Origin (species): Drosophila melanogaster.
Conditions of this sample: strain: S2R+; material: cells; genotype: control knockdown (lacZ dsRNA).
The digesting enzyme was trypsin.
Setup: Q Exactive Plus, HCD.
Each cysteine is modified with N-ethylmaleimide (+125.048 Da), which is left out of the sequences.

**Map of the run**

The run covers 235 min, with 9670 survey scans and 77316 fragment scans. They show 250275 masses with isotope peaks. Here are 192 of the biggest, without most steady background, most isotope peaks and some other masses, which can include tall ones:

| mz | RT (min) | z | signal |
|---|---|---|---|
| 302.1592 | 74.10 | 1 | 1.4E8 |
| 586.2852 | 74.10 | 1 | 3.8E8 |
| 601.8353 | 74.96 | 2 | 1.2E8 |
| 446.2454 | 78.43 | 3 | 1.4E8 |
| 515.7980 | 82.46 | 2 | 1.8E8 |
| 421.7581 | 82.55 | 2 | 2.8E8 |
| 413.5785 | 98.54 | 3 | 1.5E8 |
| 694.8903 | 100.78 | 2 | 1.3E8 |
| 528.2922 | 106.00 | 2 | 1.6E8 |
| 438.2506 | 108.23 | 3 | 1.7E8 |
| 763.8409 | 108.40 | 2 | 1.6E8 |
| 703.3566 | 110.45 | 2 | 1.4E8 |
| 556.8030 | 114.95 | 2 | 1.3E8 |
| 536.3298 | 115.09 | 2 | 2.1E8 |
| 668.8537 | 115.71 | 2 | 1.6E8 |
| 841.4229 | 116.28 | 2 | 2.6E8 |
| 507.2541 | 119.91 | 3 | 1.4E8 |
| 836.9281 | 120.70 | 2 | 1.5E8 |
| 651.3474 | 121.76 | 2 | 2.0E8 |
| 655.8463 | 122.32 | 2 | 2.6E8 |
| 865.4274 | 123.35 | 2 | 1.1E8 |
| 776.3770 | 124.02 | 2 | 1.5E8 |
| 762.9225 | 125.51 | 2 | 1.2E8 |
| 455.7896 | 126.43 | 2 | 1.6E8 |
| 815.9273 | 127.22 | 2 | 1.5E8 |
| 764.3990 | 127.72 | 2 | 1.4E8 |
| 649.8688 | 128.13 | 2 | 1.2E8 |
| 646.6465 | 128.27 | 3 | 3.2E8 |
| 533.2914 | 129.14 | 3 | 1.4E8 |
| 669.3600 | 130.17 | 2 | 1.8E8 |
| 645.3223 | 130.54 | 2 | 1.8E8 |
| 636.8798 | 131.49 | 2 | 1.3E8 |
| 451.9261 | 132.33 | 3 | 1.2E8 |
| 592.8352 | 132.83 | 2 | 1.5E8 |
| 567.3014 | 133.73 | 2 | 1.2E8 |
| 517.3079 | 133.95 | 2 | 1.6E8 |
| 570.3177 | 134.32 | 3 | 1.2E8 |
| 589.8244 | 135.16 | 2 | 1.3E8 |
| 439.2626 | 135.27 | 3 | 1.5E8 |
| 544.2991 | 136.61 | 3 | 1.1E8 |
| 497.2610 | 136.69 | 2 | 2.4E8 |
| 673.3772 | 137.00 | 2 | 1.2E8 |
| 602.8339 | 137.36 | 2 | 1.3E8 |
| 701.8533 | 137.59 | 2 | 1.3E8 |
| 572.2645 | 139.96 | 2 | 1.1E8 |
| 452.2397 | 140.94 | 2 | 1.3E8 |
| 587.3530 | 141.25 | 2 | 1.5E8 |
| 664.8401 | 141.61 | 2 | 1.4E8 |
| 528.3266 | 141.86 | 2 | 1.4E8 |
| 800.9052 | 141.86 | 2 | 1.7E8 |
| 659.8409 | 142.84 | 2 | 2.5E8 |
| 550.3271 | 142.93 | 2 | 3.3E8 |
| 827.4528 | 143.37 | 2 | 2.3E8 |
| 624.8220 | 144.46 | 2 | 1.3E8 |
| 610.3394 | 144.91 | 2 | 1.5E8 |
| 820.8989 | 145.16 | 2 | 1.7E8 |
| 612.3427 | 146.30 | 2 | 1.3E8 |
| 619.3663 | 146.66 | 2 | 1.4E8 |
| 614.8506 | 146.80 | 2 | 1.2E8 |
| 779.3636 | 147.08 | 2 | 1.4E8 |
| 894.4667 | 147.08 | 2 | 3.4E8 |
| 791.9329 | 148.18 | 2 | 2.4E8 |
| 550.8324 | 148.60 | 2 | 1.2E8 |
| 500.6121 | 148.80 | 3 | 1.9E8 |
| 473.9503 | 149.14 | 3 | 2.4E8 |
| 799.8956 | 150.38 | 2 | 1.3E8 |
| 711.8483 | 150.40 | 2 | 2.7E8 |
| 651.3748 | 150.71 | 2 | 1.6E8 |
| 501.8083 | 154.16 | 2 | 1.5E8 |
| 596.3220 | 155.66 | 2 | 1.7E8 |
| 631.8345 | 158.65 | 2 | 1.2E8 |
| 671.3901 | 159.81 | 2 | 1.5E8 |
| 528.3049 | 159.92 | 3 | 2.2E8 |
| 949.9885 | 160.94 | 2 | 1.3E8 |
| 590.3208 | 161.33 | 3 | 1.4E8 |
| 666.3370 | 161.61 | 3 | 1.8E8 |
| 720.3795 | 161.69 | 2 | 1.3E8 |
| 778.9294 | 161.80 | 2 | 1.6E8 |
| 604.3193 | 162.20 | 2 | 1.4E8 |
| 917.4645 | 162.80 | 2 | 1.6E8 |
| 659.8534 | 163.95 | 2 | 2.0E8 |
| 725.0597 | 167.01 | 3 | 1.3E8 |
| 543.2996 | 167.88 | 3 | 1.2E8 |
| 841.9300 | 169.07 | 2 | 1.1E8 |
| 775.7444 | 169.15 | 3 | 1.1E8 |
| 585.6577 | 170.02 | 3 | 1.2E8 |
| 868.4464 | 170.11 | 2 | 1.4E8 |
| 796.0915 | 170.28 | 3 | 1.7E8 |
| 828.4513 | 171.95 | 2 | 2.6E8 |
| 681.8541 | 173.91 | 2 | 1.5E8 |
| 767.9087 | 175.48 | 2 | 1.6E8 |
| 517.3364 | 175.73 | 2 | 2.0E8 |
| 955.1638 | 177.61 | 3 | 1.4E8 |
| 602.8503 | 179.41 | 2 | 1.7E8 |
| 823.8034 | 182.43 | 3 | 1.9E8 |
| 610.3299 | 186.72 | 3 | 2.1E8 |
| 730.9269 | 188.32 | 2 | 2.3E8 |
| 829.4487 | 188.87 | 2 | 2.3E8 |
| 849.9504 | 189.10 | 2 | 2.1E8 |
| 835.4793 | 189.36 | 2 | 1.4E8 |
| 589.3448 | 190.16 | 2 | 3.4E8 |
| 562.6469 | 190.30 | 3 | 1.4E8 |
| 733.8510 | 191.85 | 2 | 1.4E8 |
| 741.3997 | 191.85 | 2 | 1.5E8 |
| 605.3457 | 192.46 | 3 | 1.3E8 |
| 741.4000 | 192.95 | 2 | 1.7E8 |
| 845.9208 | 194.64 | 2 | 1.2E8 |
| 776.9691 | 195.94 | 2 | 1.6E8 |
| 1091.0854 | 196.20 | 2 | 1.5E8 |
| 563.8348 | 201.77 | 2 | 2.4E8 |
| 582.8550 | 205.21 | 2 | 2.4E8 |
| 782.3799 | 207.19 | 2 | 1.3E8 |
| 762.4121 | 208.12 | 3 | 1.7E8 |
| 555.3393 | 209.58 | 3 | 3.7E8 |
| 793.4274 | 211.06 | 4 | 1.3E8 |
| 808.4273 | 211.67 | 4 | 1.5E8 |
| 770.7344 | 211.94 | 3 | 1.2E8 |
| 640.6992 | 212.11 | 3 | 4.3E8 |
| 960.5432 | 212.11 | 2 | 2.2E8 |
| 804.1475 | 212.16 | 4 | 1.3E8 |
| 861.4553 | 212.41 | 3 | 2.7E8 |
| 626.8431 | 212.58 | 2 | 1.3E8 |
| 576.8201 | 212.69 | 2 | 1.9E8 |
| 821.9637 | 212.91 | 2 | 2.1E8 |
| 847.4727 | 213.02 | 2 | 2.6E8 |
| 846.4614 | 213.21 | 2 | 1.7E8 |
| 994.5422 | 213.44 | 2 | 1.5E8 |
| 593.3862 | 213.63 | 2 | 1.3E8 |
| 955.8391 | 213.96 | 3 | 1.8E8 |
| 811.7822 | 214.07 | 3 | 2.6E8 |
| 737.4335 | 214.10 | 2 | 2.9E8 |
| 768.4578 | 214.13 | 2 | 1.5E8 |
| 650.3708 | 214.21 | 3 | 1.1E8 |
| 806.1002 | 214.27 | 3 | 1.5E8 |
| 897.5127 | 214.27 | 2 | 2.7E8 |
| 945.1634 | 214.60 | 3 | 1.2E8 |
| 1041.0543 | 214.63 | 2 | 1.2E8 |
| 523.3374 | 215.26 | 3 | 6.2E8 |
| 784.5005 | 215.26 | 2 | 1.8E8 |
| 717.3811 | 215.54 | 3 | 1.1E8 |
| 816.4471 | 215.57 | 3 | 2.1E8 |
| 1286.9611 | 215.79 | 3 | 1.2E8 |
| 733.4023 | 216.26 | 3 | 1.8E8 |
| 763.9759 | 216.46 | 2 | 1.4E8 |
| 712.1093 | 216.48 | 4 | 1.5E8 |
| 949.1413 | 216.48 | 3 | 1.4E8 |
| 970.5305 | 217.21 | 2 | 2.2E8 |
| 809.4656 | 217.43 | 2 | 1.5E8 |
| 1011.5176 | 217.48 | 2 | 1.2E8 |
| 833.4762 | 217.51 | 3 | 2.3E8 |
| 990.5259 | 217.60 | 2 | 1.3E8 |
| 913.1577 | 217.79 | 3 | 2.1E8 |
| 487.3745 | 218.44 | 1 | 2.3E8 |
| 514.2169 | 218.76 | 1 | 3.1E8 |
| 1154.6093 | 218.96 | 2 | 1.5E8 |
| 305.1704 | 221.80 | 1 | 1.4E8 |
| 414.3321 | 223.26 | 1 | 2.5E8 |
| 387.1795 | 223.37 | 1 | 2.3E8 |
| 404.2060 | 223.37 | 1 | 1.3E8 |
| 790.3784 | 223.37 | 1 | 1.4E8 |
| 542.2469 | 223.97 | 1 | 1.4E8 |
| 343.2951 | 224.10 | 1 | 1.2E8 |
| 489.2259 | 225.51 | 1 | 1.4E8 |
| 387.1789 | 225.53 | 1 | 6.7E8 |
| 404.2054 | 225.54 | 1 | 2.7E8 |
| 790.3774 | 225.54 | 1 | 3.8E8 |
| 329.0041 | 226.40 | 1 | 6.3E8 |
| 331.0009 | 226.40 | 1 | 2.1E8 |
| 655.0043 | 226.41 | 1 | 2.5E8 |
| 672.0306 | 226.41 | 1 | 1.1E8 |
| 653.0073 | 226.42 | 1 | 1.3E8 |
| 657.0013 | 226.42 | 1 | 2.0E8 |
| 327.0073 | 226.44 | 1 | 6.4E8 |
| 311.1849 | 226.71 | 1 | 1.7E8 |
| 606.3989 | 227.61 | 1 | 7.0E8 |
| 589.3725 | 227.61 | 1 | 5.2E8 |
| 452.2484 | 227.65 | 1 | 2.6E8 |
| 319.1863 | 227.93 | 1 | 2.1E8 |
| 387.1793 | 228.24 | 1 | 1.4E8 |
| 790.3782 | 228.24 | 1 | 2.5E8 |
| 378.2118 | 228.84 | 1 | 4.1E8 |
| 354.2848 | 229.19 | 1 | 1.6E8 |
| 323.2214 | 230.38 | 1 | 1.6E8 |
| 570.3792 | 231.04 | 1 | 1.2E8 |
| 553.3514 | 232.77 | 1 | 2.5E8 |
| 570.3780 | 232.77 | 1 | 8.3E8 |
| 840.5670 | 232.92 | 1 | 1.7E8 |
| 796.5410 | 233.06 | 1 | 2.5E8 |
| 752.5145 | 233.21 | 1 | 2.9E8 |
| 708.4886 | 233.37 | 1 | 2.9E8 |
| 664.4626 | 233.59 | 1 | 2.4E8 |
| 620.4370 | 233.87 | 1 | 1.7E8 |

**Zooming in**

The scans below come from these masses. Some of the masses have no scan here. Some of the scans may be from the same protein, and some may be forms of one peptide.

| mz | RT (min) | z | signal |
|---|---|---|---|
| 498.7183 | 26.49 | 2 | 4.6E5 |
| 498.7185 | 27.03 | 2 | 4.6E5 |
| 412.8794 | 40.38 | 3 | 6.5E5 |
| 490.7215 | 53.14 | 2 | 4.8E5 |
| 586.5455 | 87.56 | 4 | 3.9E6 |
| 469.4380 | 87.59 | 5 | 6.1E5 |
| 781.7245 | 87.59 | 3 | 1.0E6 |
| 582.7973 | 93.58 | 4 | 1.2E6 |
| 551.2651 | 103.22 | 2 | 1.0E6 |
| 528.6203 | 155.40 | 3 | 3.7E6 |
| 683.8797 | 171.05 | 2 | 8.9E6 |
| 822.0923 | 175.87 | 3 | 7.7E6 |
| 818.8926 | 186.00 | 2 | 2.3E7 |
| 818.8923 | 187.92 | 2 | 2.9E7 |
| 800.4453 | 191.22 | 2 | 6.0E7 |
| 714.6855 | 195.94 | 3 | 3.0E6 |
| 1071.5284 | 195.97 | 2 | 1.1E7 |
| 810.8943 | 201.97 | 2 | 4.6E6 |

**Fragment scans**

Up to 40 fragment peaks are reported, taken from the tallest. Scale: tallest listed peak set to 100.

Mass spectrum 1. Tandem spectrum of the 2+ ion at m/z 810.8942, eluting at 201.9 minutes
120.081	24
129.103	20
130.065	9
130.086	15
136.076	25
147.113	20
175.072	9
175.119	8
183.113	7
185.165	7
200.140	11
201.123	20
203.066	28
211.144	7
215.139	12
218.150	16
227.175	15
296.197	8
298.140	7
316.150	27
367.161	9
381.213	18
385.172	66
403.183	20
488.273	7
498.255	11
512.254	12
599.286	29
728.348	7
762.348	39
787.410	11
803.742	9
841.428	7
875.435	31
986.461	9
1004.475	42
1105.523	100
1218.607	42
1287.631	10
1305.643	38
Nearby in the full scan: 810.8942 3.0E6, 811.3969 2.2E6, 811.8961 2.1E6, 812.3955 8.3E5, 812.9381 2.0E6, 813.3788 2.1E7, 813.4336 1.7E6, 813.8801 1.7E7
Possible peptides:
  SDLSLTELYSMYAK	confident, 99%
From: Nucleoprotein TPR (Mgtor, A1Z8P9)
Identified fragments:
m/z 129.10: y1-18
m/z 130.09: y1-17
m/z 136.08: immonium Y
m/z 147.11: y1
m/z 175.07: a2
m/z 200.14: y2-18
m/z 201.12: y2-17
m/z 203.07: b2
m/z 215.14: int. LT
m/z 218.15: y2
m/z 298.14: b3-18
m/z 316.15: b3
m/z 381.21: y3
m/z 385.17: b4-18
m/z 403.18: b4
m/z 498.26: b5-18
m/z 512.25: y4
m/z 599.29: y5
m/z 728.35: b7-18
m/z 762.35: y6
m/z 841.43: b8-18
m/z 875.44: y7
m/z 986.46: y8-18
m/z 1004.48: y8
m/z 1105.52: y9
m/z 1218.61: y10
m/z 1287.63: y11-18
m/z 1305.64: y11

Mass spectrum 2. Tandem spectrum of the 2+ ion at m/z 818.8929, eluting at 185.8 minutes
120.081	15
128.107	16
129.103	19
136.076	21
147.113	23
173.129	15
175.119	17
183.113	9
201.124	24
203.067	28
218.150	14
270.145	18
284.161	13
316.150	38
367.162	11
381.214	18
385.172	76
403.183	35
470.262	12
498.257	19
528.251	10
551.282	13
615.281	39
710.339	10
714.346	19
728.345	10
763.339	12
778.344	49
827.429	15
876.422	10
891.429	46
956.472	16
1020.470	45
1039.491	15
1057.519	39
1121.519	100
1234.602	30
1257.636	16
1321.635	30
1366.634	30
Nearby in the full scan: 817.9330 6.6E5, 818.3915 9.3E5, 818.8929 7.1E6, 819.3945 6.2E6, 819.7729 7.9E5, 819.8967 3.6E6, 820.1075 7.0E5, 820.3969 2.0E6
Relative to scan 1, the neutral mass is about 16.00 Da heavier. Shared peaks include that scan's b2, b3, b4, y1, y2 and y3. Moved by the same mass: scan 1's y4 to 528.25, y5 to 615.28, y6 to 778.34, y7 to 891.43, y8 to 1020.47.
Possible peptides:
  SDLSLTELYSM[Oxidation]YAK	confident, 99%
From: Nucleoprotein TPR (Mgtor, A1Z8P9)
Identified fragments:
m/z 129.10: y1-18
m/z 136.08: immonium Y
m/z 147.11: y1
m/z 201.12: y2-17
m/z 203.07: b2
m/z 218.15: y2
m/z 316.15: b3
m/z 381.21: y3
m/z 385.17: b4-18
m/z 403.18: b4
m/z 498.26: b5-18
m/z 528.25: y4
m/z 551.28: y5-64
m/z 615.28: y5
m/z 714.35: y6-64
m/z 728.35: b7-18
m/z 778.34: y6
m/z 827.43: y7-64
m/z 891.43: y7
m/z 956.47: y8-64
m/z 1020.47: y8
m/z 1057.52: y9-64
m/z 1121.52: y9
m/z 1234.60: y10
m/z 1257.64: y11-64
m/z 1321.64: y11

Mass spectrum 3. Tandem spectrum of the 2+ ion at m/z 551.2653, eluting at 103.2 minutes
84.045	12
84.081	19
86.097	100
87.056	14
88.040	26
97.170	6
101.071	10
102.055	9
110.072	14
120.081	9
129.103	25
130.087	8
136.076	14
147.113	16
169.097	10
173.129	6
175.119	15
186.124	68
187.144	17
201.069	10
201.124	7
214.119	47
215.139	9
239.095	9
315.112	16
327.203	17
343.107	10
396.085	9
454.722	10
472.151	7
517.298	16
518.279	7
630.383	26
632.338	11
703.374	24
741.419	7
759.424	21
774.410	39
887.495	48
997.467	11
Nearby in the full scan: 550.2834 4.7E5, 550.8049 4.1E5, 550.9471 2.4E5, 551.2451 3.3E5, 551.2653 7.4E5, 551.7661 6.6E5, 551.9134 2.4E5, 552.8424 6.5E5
Possible peptides:
  NCEIEQLK	confident, 99%
From: Nucleoprotein TPR (Mgtor, A1Z8P9)
Identified fragments:
m/z 84.05: immonium E-18
m/z 84.08: immonium K-17
m/z 86.10: immonium L/I
m/z 87.06: a1
m/z 101.07: immonium Q
m/z 102.06: immonium E
m/z 129.10: y1-18
m/z 130.09: y1-17
m/z 147.11: y1
m/z 315.11: a2
m/z 343.11: b2
m/z 472.15: b3
m/z 517.30: y4
m/z 630.38: y5
m/z 741.42: y6-18
m/z 759.42: y6
Likely co-fragmented peptide: NVLAATLENR [z=2] - y1 175.12, b2 214.12, b3 327.20, y5 632.34, y6 703.37, y7 774.41, y8 887.50

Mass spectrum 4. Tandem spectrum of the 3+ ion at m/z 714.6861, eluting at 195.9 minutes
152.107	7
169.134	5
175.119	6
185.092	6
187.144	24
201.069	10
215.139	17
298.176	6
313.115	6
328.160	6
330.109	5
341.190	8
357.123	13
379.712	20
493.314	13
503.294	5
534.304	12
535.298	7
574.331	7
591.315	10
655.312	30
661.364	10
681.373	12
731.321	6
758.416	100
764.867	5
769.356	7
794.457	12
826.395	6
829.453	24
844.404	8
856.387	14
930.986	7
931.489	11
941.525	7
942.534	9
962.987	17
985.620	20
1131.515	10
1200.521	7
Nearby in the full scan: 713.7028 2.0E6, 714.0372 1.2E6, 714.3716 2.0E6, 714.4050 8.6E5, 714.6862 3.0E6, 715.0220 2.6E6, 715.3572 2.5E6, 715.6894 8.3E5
Possible peptides:
  ESNLESAICQLAPSAAVASR	probable, 90%
From: Nucleoprotein TPR (Mgtor, A1Z8P9)
Identified fragments:
m/z 175.12: y1
m/z 185.09: int. PS
m/z 313.12: b3-18
m/z 357.12: int. CQ
m/z 379.71: y8^2
m/z 503.29: y5
m/z 574.33: y6
m/z 661.36: y7
m/z 731.32: b7
m/z 758.42: y8
m/z 826.40: b8-18
m/z 829.45: y9
m/z 844.40: b8
m/z 942.53: y10
m/z 1200.52: b10

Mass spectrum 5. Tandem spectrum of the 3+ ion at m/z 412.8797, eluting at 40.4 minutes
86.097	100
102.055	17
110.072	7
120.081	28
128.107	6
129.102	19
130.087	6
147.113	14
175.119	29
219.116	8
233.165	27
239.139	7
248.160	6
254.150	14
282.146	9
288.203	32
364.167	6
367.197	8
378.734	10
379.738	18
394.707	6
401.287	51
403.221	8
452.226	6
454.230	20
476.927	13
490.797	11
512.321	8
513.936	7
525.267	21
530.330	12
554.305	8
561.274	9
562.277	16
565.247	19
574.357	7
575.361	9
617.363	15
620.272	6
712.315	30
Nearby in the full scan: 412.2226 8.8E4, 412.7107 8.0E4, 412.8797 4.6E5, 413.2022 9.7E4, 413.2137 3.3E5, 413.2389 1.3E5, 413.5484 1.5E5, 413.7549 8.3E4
Possible peptides:
  M[Oxidation]KETNSELLR	confident, 99%
From: Nucleoprotein TPR (Mgtor, A1Z8P9)
Identified fragments:
m/z 86.10: immonium L/I
m/z 102.06: immonium E
m/z 175.12: y1
m/z 288.20: y2
m/z 401.29: y3
m/z 512.32: y4-18
m/z 530.33: y4
m/z 617.36: y5
m/z 620.27: b5

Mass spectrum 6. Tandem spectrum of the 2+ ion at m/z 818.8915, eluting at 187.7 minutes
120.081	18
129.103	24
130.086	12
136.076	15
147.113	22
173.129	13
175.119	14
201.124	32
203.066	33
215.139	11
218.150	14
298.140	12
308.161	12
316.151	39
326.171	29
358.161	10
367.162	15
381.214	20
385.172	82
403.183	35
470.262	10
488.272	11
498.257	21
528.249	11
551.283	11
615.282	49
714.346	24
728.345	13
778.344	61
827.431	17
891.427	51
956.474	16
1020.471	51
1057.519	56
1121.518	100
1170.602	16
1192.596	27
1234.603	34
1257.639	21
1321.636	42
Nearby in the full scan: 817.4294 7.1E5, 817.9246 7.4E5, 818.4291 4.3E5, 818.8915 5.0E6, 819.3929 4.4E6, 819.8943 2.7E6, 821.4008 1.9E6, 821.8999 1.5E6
The same precursor as scan 2, but 2 min later. The peaks in common include that scan's y4, y5, y6, y7, y8, y9, y10 and y11.
Possible peptides:
  SDLSLTELYSM[Oxidation]YAK	confident, 99%
From: Nucleoprotein TPR (Mgtor, A1Z8P9)
Identified fragments:
m/z 129.10: y1-18
m/z 130.09: y1-17
m/z 136.08: immonium Y
m/z 147.11: y1
m/z 201.12: y2-17
m/z 203.07: b2
m/z 215.14: int. LT
m/z 218.15: y2
m/z 298.14: b3-18
m/z 316.15: b3
m/z 381.21: y3
m/z 385.17: b4-18
m/z 403.18: b4
m/z 498.26: b5-18
m/z 528.25: y4
m/z 551.28: y5-64
m/z 615.28: y5
m/z 714.35: y6-64
m/z 728.35: b7-18
m/z 778.34: y6
m/z 827.43: y7-64
m/z 891.43: y7
m/z 956.47: y8-64
m/z 1020.47: y8
m/z 1057.52: y9-64
m/z 1121.52: y9
m/z 1170.60: y10-64
m/z 1234.60: y10
m/z 1257.64: y11-64
m/z 1321.64: y11

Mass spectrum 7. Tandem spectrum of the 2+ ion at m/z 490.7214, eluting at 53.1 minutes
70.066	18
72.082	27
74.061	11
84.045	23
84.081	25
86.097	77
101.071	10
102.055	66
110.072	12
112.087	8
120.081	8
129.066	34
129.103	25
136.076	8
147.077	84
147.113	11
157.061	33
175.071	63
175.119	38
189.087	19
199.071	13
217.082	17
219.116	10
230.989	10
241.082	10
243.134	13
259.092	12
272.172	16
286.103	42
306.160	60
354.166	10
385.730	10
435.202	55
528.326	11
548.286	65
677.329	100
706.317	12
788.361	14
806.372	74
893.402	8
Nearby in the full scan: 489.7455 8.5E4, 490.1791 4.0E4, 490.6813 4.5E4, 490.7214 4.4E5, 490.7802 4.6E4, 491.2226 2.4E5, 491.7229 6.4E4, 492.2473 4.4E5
Possible peptides:
  SSEELEMR	confident, 99%
From: Nucleoprotein TPR (Mgtor, A1Z8P9)
Identified fragments:
m/z 84.05: immonium E-18
m/z 86.10: immonium L/I
m/z 102.06: immonium E
m/z 112.09: immonium R-17
m/z 147.08: a2
m/z 157.06: b2-18
m/z 175.07: b2
m/z 175.12: y1
m/z 189.09: int. SE-28
m/z 199.07: int. SE-18
m/z 217.08: int. SE
m/z 241.08: int. EE-18
m/z 243.13: int. EL
m/z 259.09: int. EE
m/z 286.10: b3-18
m/z 306.16: y2
m/z 435.20: y3
m/z 548.29: y4
m/z 677.33: y5
m/z 788.36: y6-18
m/z 806.37: y6
m/z 893.40: y7

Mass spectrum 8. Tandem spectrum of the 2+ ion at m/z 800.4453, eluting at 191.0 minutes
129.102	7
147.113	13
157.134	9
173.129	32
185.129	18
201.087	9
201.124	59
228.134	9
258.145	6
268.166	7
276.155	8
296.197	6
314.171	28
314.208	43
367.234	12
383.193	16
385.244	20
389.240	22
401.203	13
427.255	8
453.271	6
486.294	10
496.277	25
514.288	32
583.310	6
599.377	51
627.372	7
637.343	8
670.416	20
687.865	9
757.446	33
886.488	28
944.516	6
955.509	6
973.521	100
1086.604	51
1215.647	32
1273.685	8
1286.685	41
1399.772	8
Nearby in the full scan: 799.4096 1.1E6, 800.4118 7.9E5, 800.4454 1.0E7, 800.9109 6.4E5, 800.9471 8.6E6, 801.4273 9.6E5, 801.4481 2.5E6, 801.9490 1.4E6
Possible peptides:
  SIIAEISESAPILEK	confident, 99%
From: Nucleoprotein TPR (Mgtor, A1Z8P9)
Identified fragments:
m/z 129.10: y1-18
m/z 147.11: y1
m/z 157.13: int. IA-28
m/z 173.13: a2
m/z 185.13: int. IA
m/z 201.09: int. AE
m/z 201.12: b2
m/z 258.15: y2-18
m/z 276.16: y2
m/z 296.20: b3-18
m/z 314.17: int. IAE
m/z 314.21: b3
m/z 367.23: b4-18
m/z 385.24: b4
m/z 389.24: y3
m/z 401.20: int. AEIS
m/z 427.26: int. IIAE
m/z 453.27: int. PILE
m/z 486.29: a5
m/z 496.28: b5-18
m/z 514.29: b5
m/z 599.38: y5
m/z 627.37: b6
m/z 670.42: y6
m/z 757.45: y7
m/z 886.49: y8
m/z 955.51: y9-18
m/z 973.52: y9
m/z 1086.60: y10
m/z 1215.65: y11
m/z 1286.69: y12
m/z 1399.77: y13

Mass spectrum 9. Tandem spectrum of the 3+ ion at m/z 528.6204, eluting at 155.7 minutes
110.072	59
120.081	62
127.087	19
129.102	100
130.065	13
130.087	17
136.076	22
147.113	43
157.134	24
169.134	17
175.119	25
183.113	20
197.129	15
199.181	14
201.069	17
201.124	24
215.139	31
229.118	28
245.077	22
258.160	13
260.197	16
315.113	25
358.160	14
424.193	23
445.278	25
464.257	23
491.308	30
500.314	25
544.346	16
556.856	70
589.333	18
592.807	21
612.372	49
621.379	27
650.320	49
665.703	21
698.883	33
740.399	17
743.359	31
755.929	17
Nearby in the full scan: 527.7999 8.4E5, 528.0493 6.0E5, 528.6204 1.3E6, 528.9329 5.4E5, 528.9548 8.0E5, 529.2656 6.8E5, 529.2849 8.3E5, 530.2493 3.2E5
Possible peptides:
  NCEIEQLKLQLK	probable, 90%
From: Nucleoprotein TPR (Mgtor, A1Z8P9)
Identified fragments:
m/z 129.10: y1-18
m/z 130.09: y1-17
m/z 147.11: y1
m/z 260.20: y2
m/z 315.11: a2
m/z 491.31: y8-18^2
m/z 500.31: y8^2
m/z 556.86: y9^2
m/z 612.37: y10-18^2
m/z 621.38: y10^2

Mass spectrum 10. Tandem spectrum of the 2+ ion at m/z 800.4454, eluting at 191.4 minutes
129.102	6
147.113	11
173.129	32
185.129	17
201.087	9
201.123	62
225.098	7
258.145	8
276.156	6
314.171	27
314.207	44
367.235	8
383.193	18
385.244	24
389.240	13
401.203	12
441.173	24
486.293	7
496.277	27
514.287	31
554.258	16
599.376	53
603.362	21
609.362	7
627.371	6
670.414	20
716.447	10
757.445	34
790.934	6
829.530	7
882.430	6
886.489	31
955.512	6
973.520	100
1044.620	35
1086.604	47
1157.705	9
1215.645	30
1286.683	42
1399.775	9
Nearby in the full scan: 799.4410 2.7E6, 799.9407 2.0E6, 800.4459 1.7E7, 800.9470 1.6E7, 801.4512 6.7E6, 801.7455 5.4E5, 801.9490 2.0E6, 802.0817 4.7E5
Same precursor as scan 8 and at about the same time. Shared peaks include that scan's y6, y7, y8, y9, y10, y11, y12 and y13.
Possible peptides:
  SIIAEISESAPILEK	confident, 99%
From: Nucleoprotein TPR (Mgtor, A1Z8P9)
Identified fragments:
m/z 129.10: y1-18
m/z 147.11: y1
m/z 173.13: a2
m/z 185.13: int. IA
m/z 201.09: int. AE
m/z 201.12: b2
m/z 258.15: y2-18
m/z 276.16: y2
m/z 314.17: int. IAE
m/z 314.21: b3
m/z 367.24: b4-18
m/z 385.24: b4
m/z 389.24: y3
m/z 401.20: int. AEIS
m/z 486.29: a5
m/z 496.28: b5-18
m/z 514.29: b5
m/z 599.38: y5
m/z 609.36: b6-18
m/z 627.37: b6
m/z 670.41: y6
m/z 757.45: y7
m/z 886.49: y8
m/z 955.51: y9-18
m/z 973.52: y9
m/z 1086.60: y10
m/z 1215.65: y11
m/z 1286.68: y12
m/z 1399.78: y13

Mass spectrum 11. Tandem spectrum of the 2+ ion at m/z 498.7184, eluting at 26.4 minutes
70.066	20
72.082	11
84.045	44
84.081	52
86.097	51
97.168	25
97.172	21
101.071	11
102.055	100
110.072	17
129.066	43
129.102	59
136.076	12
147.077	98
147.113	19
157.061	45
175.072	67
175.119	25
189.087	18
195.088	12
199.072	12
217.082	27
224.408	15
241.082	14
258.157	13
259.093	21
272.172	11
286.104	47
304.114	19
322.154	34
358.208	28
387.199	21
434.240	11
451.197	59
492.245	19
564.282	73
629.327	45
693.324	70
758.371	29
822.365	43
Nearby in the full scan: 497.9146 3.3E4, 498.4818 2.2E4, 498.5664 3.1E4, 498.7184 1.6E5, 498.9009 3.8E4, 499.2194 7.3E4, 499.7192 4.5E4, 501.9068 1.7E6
Relative to scan 7, this peptide measures about 15.99 Da heavier. Shared peaks include scan 7's b2 and y1. Moved by the same mass: scan 7's y2 to 322.15, y3 to 451.20, y4 to 564.28, y5 to 693.32, y6 to 822.37.
Possible peptides:
  SSEELEM[Oxidation]R	confident, 99%
From: Nucleoprotein TPR (Mgtor, A1Z8P9)
Identified fragments:
m/z 84.05: immonium E-18
m/z 86.10: immonium L/I
m/z 102.06: immonium E
m/z 147.08: a2
m/z 157.06: b2-18
m/z 175.07: b2
m/z 175.12: y1
m/z 189.09: int. SE-28
m/z 199.07: int. SE-18
m/z 217.08: int. SE
m/z 241.08: int. EE-18
m/z 258.16: y2-64
m/z 259.09: int. EE
m/z 286.10: b3-18
m/z 304.11: b3
m/z 322.15: y2
m/z 387.20: y3-64
m/z 451.20: y3
m/z 564.28: y4
m/z 629.33: y5-64
m/z 693.32: y5
m/z 758.37: y6-64
m/z 822.37: y6

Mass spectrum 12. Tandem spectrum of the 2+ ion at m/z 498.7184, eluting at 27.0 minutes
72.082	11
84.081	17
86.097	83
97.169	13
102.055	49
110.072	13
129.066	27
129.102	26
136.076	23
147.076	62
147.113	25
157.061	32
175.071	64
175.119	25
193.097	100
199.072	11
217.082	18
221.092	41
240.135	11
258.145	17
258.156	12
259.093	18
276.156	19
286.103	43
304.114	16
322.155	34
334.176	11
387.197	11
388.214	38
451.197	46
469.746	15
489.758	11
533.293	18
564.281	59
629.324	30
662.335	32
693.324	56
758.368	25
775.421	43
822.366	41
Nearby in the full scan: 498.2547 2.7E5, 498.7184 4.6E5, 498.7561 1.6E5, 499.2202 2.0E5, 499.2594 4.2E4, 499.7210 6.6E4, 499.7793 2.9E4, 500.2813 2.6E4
The same precursor as scan 11. Recurring here: scan 11's b2, b3, y1, y2, y3, y4, y5 and y6.
Possible peptides:
  SSEELEM[Oxidation]R	confident, 99%
From: Nucleoprotein TPR (Mgtor, A1Z8P9)
Identified fragments:
m/z 86.10: immonium L/I
m/z 102.06: immonium E
m/z 147.08: a2
m/z 157.06: b2-18
m/z 175.07: b2
m/z 175.12: y1
m/z 199.07: int. SE-18
m/z 217.08: int. SE
m/z 258.16: y2-64
m/z 259.09: int. EE
m/z 286.10: b3-18
m/z 304.11: b3
m/z 322.16: y2
m/z 387.20: y3-64
m/z 451.20: y3
m/z 564.28: y4
m/z 629.32: y5-64
m/z 693.32: y5
m/z 758.37: y6-64
m/z 822.37: y6
Likely co-fragmented peptide: GYLEKEEK [z=2] - y1 147.11, b2 221.09, y2 276.16, b3 334.18, y4 533.29, y5 662.34, y6 775.42

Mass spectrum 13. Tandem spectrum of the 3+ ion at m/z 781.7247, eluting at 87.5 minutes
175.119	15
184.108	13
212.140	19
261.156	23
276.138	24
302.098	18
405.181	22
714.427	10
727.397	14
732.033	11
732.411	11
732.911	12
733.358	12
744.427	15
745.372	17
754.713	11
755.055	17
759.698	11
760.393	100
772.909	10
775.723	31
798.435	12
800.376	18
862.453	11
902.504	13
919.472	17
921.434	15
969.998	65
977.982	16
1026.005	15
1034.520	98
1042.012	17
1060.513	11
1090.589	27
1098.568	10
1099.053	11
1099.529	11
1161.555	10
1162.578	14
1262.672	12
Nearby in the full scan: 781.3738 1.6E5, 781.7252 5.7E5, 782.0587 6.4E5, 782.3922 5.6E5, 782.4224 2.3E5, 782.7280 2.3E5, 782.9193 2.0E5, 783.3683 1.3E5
Possible peptides:
  M[Oxidation]KETNSELLREHDELLQNK	confident, 99%
From: Nucleoprotein TPR (Mgtor, A1Z8P9)
Identified fragments:
m/z 212.14: b2-64
m/z 261.16: y2
m/z 276.14: b2
m/z 405.18: b3
m/z 727.40: y6-17
m/z 744.43: y6
m/z 760.39: precursor-64^3
m/z 775.72: precursor-18^3
m/z 800.38: b13^2
m/z 862.45: y14^2
m/z 919.47: y15^2
m/z 921.43: b15^2
m/z 970.00: y16^2
m/z 977.98: b16^2
m/z 1026.01: y17-17^2
m/z 1034.52: y17^2
m/z 1042.01: b17^2
m/z 1098.57: y18^2

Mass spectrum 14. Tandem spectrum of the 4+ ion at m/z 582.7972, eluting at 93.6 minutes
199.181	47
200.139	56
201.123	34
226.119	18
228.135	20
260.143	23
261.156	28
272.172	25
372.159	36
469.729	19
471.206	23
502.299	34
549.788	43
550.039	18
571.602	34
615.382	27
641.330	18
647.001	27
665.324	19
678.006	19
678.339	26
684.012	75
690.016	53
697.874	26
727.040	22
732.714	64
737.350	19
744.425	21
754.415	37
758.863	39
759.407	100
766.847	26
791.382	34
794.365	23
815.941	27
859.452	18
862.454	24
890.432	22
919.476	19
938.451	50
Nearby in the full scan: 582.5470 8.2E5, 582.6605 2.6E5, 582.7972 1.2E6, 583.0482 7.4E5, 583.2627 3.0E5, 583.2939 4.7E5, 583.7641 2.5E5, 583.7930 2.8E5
Possible peptides:
  MKETNSELLREHDELLQNK as its M+1 isotope	confident, 99%
From: Nucleoprotein TPR (Mgtor, A1Z8P9)
Identified fragments:
m/z 260.14: b2
m/z 261.16: y2
m/z 372.16: b3-17
m/z 502.30: y4
m/z 549.79: y18^4
m/z 550.04: y18^4 M+1
m/z 571.60: b14^3
m/z 615.38: y5
m/z 641.33: y10^2
m/z 690.02: y17^3
m/z 697.87: y11^2
m/z 732.71: y18^3
m/z 744.43: y6
m/z 754.42: y12^2
m/z 859.45: y7
m/z 862.45: y14^2
m/z 919.48: y15^2

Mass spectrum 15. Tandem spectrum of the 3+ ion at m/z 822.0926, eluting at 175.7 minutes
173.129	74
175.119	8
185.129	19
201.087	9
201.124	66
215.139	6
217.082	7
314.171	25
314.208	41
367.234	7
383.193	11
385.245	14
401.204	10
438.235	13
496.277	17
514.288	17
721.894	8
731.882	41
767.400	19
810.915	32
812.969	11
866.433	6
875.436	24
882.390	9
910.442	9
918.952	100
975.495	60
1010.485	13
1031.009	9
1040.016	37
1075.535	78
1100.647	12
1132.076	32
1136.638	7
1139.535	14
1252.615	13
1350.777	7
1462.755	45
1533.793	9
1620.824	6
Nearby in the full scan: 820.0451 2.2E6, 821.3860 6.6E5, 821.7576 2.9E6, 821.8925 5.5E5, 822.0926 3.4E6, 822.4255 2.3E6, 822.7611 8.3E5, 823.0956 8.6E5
Possible peptides:
  SIIAEISESAPILEKQNSDYQK as its M+1 isotope	confident, 99%
From: Nucleoprotein TPR (Mgtor, A1Z8P9)
Identified fragments:
m/z 173.13: a2
m/z 185.13: int. IA
m/z 201.09: int. AE
m/z 201.12: b2
m/z 217.08: int. SE
m/z 314.17: int. IAE
m/z 314.21: b3
m/z 367.23: b4-18
m/z 385.25: b4
m/z 401.20: int. AEIS
m/z 438.24: y3
m/z 496.28: b5-18
m/z 514.29: b5
m/z 731.88: y12^2
m/z 767.40: y13^2
m/z 810.92: y14^2
m/z 866.43: y15-18^2
m/z 875.44: y15^2
m/z 882.39: y7
m/z 910.44: y16-17^2
m/z 918.95: y16^2
m/z 975.50: y17^2
m/z 1010.49: y8
m/z 1031.01: y18-18^2
m/z 1040.02: y18^2
m/z 1075.54: y19^2
m/z 1132.08: y20^2
m/z 1139.54: y9
m/z 1252.62: y10
m/z 1462.76: y12
m/z 1533.79: y13
m/z 1620.82: y14

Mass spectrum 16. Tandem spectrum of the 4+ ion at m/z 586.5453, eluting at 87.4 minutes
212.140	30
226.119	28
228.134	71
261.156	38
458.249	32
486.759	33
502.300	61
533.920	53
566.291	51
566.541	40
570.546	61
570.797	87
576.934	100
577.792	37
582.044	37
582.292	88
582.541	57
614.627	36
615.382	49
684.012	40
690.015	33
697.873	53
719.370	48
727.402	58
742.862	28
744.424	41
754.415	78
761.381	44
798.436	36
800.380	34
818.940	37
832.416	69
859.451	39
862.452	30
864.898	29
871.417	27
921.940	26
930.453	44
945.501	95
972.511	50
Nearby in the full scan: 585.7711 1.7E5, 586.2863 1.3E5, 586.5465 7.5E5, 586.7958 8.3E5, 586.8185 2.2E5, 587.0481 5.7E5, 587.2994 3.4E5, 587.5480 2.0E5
Same neutral mass as scan 13, in a different charge state and at about the same time. The peaks in common include scan 13's b13^2, y2, y6 and y14^2.
Possible peptides:
  M[Oxidation]KETNSELLREHDELLQNK	confident, 99%
From: Nucleoprotein TPR (Mgtor, A1Z8P9)
Identified fragments:
m/z 212.14: b2-64
m/z 261.16: y2
m/z 502.30: y4
m/z 533.92: b13^3
m/z 570.55: precursor-64^4
m/z 570.80: precursor-64^4 M+1
m/z 576.93: b14^3
m/z 582.04: precursor-18^4
m/z 582.29: precursor-17^4
m/z 582.54: precursor-17^4 M+1
m/z 614.63: b15^3
m/z 615.38: y5
m/z 690.02: y17^3
m/z 697.87: y11^2
m/z 727.40: y6-17
m/z 742.86: b12^2
m/z 744.42: y6
m/z 754.42: y12^2
m/z 800.38: b13^2
m/z 818.94: y13^2
m/z 859.45: y7
m/z 862.45: y14^2
m/z 864.90: b14^2
Likely co-fragmented peptide: VQLASAVEAER [z=2] - b2 228.13, y7 761.38, b8 798.44, y8 832.42, y9 945.50

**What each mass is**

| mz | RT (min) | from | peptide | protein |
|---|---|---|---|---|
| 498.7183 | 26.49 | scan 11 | SSEELEM[Oxidation]R | Mgtor |
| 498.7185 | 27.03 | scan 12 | SSEELEM[Oxidation]R | Mgtor |
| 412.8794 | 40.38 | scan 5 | M[Oxidation]KETNSELLR | Mgtor |
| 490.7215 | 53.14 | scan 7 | SSEELEMR | Mgtor |
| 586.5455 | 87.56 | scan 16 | M[Oxidation]KETNSELLREHDELLQNK | Mgtor |
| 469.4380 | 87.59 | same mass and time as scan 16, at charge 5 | M[Oxidation]KETNSELLREHDELLQNK | Mgtor |
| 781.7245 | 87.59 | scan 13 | M[Oxidation]KETNSELLREHDELLQNK | Mgtor |
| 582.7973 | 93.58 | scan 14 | MKETNSELLREHDELLQNK as its M+1 isotope | Mgtor |
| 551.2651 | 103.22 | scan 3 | NCEIEQLK | Mgtor |
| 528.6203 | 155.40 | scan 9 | NCEIEQLKLQLK | Mgtor |
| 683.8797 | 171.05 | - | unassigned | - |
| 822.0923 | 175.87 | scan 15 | SIIAEISESAPILEKQNSDYQK as its M+1 isotope | Mgtor |
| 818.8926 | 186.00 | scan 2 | SDLSLTELYSM[Oxidation]YAK | Mgtor |
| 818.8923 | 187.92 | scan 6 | SDLSLTELYSM[Oxidation]YAK | Mgtor |
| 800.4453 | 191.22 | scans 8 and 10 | SIIAEISESAPILEK | Mgtor |
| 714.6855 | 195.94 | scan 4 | ESNLESAICQLAPSAAVASR | Mgtor |
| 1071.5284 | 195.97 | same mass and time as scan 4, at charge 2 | ESNLESAICQLAPSAAVASR | Mgtor |
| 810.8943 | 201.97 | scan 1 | SDLSLTELYSMYAK | Mgtor |

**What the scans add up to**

- Scans 1, 2, 3, 4, 5, 6, 7, 8, 9, 10, 11, 12, 13, 14, 15 and 16: 9 peptides of Nucleoprotein TPR (Mgtor, A1Z8P9). These scans cover residues 361-380 and 384-458 of its 2346 residues.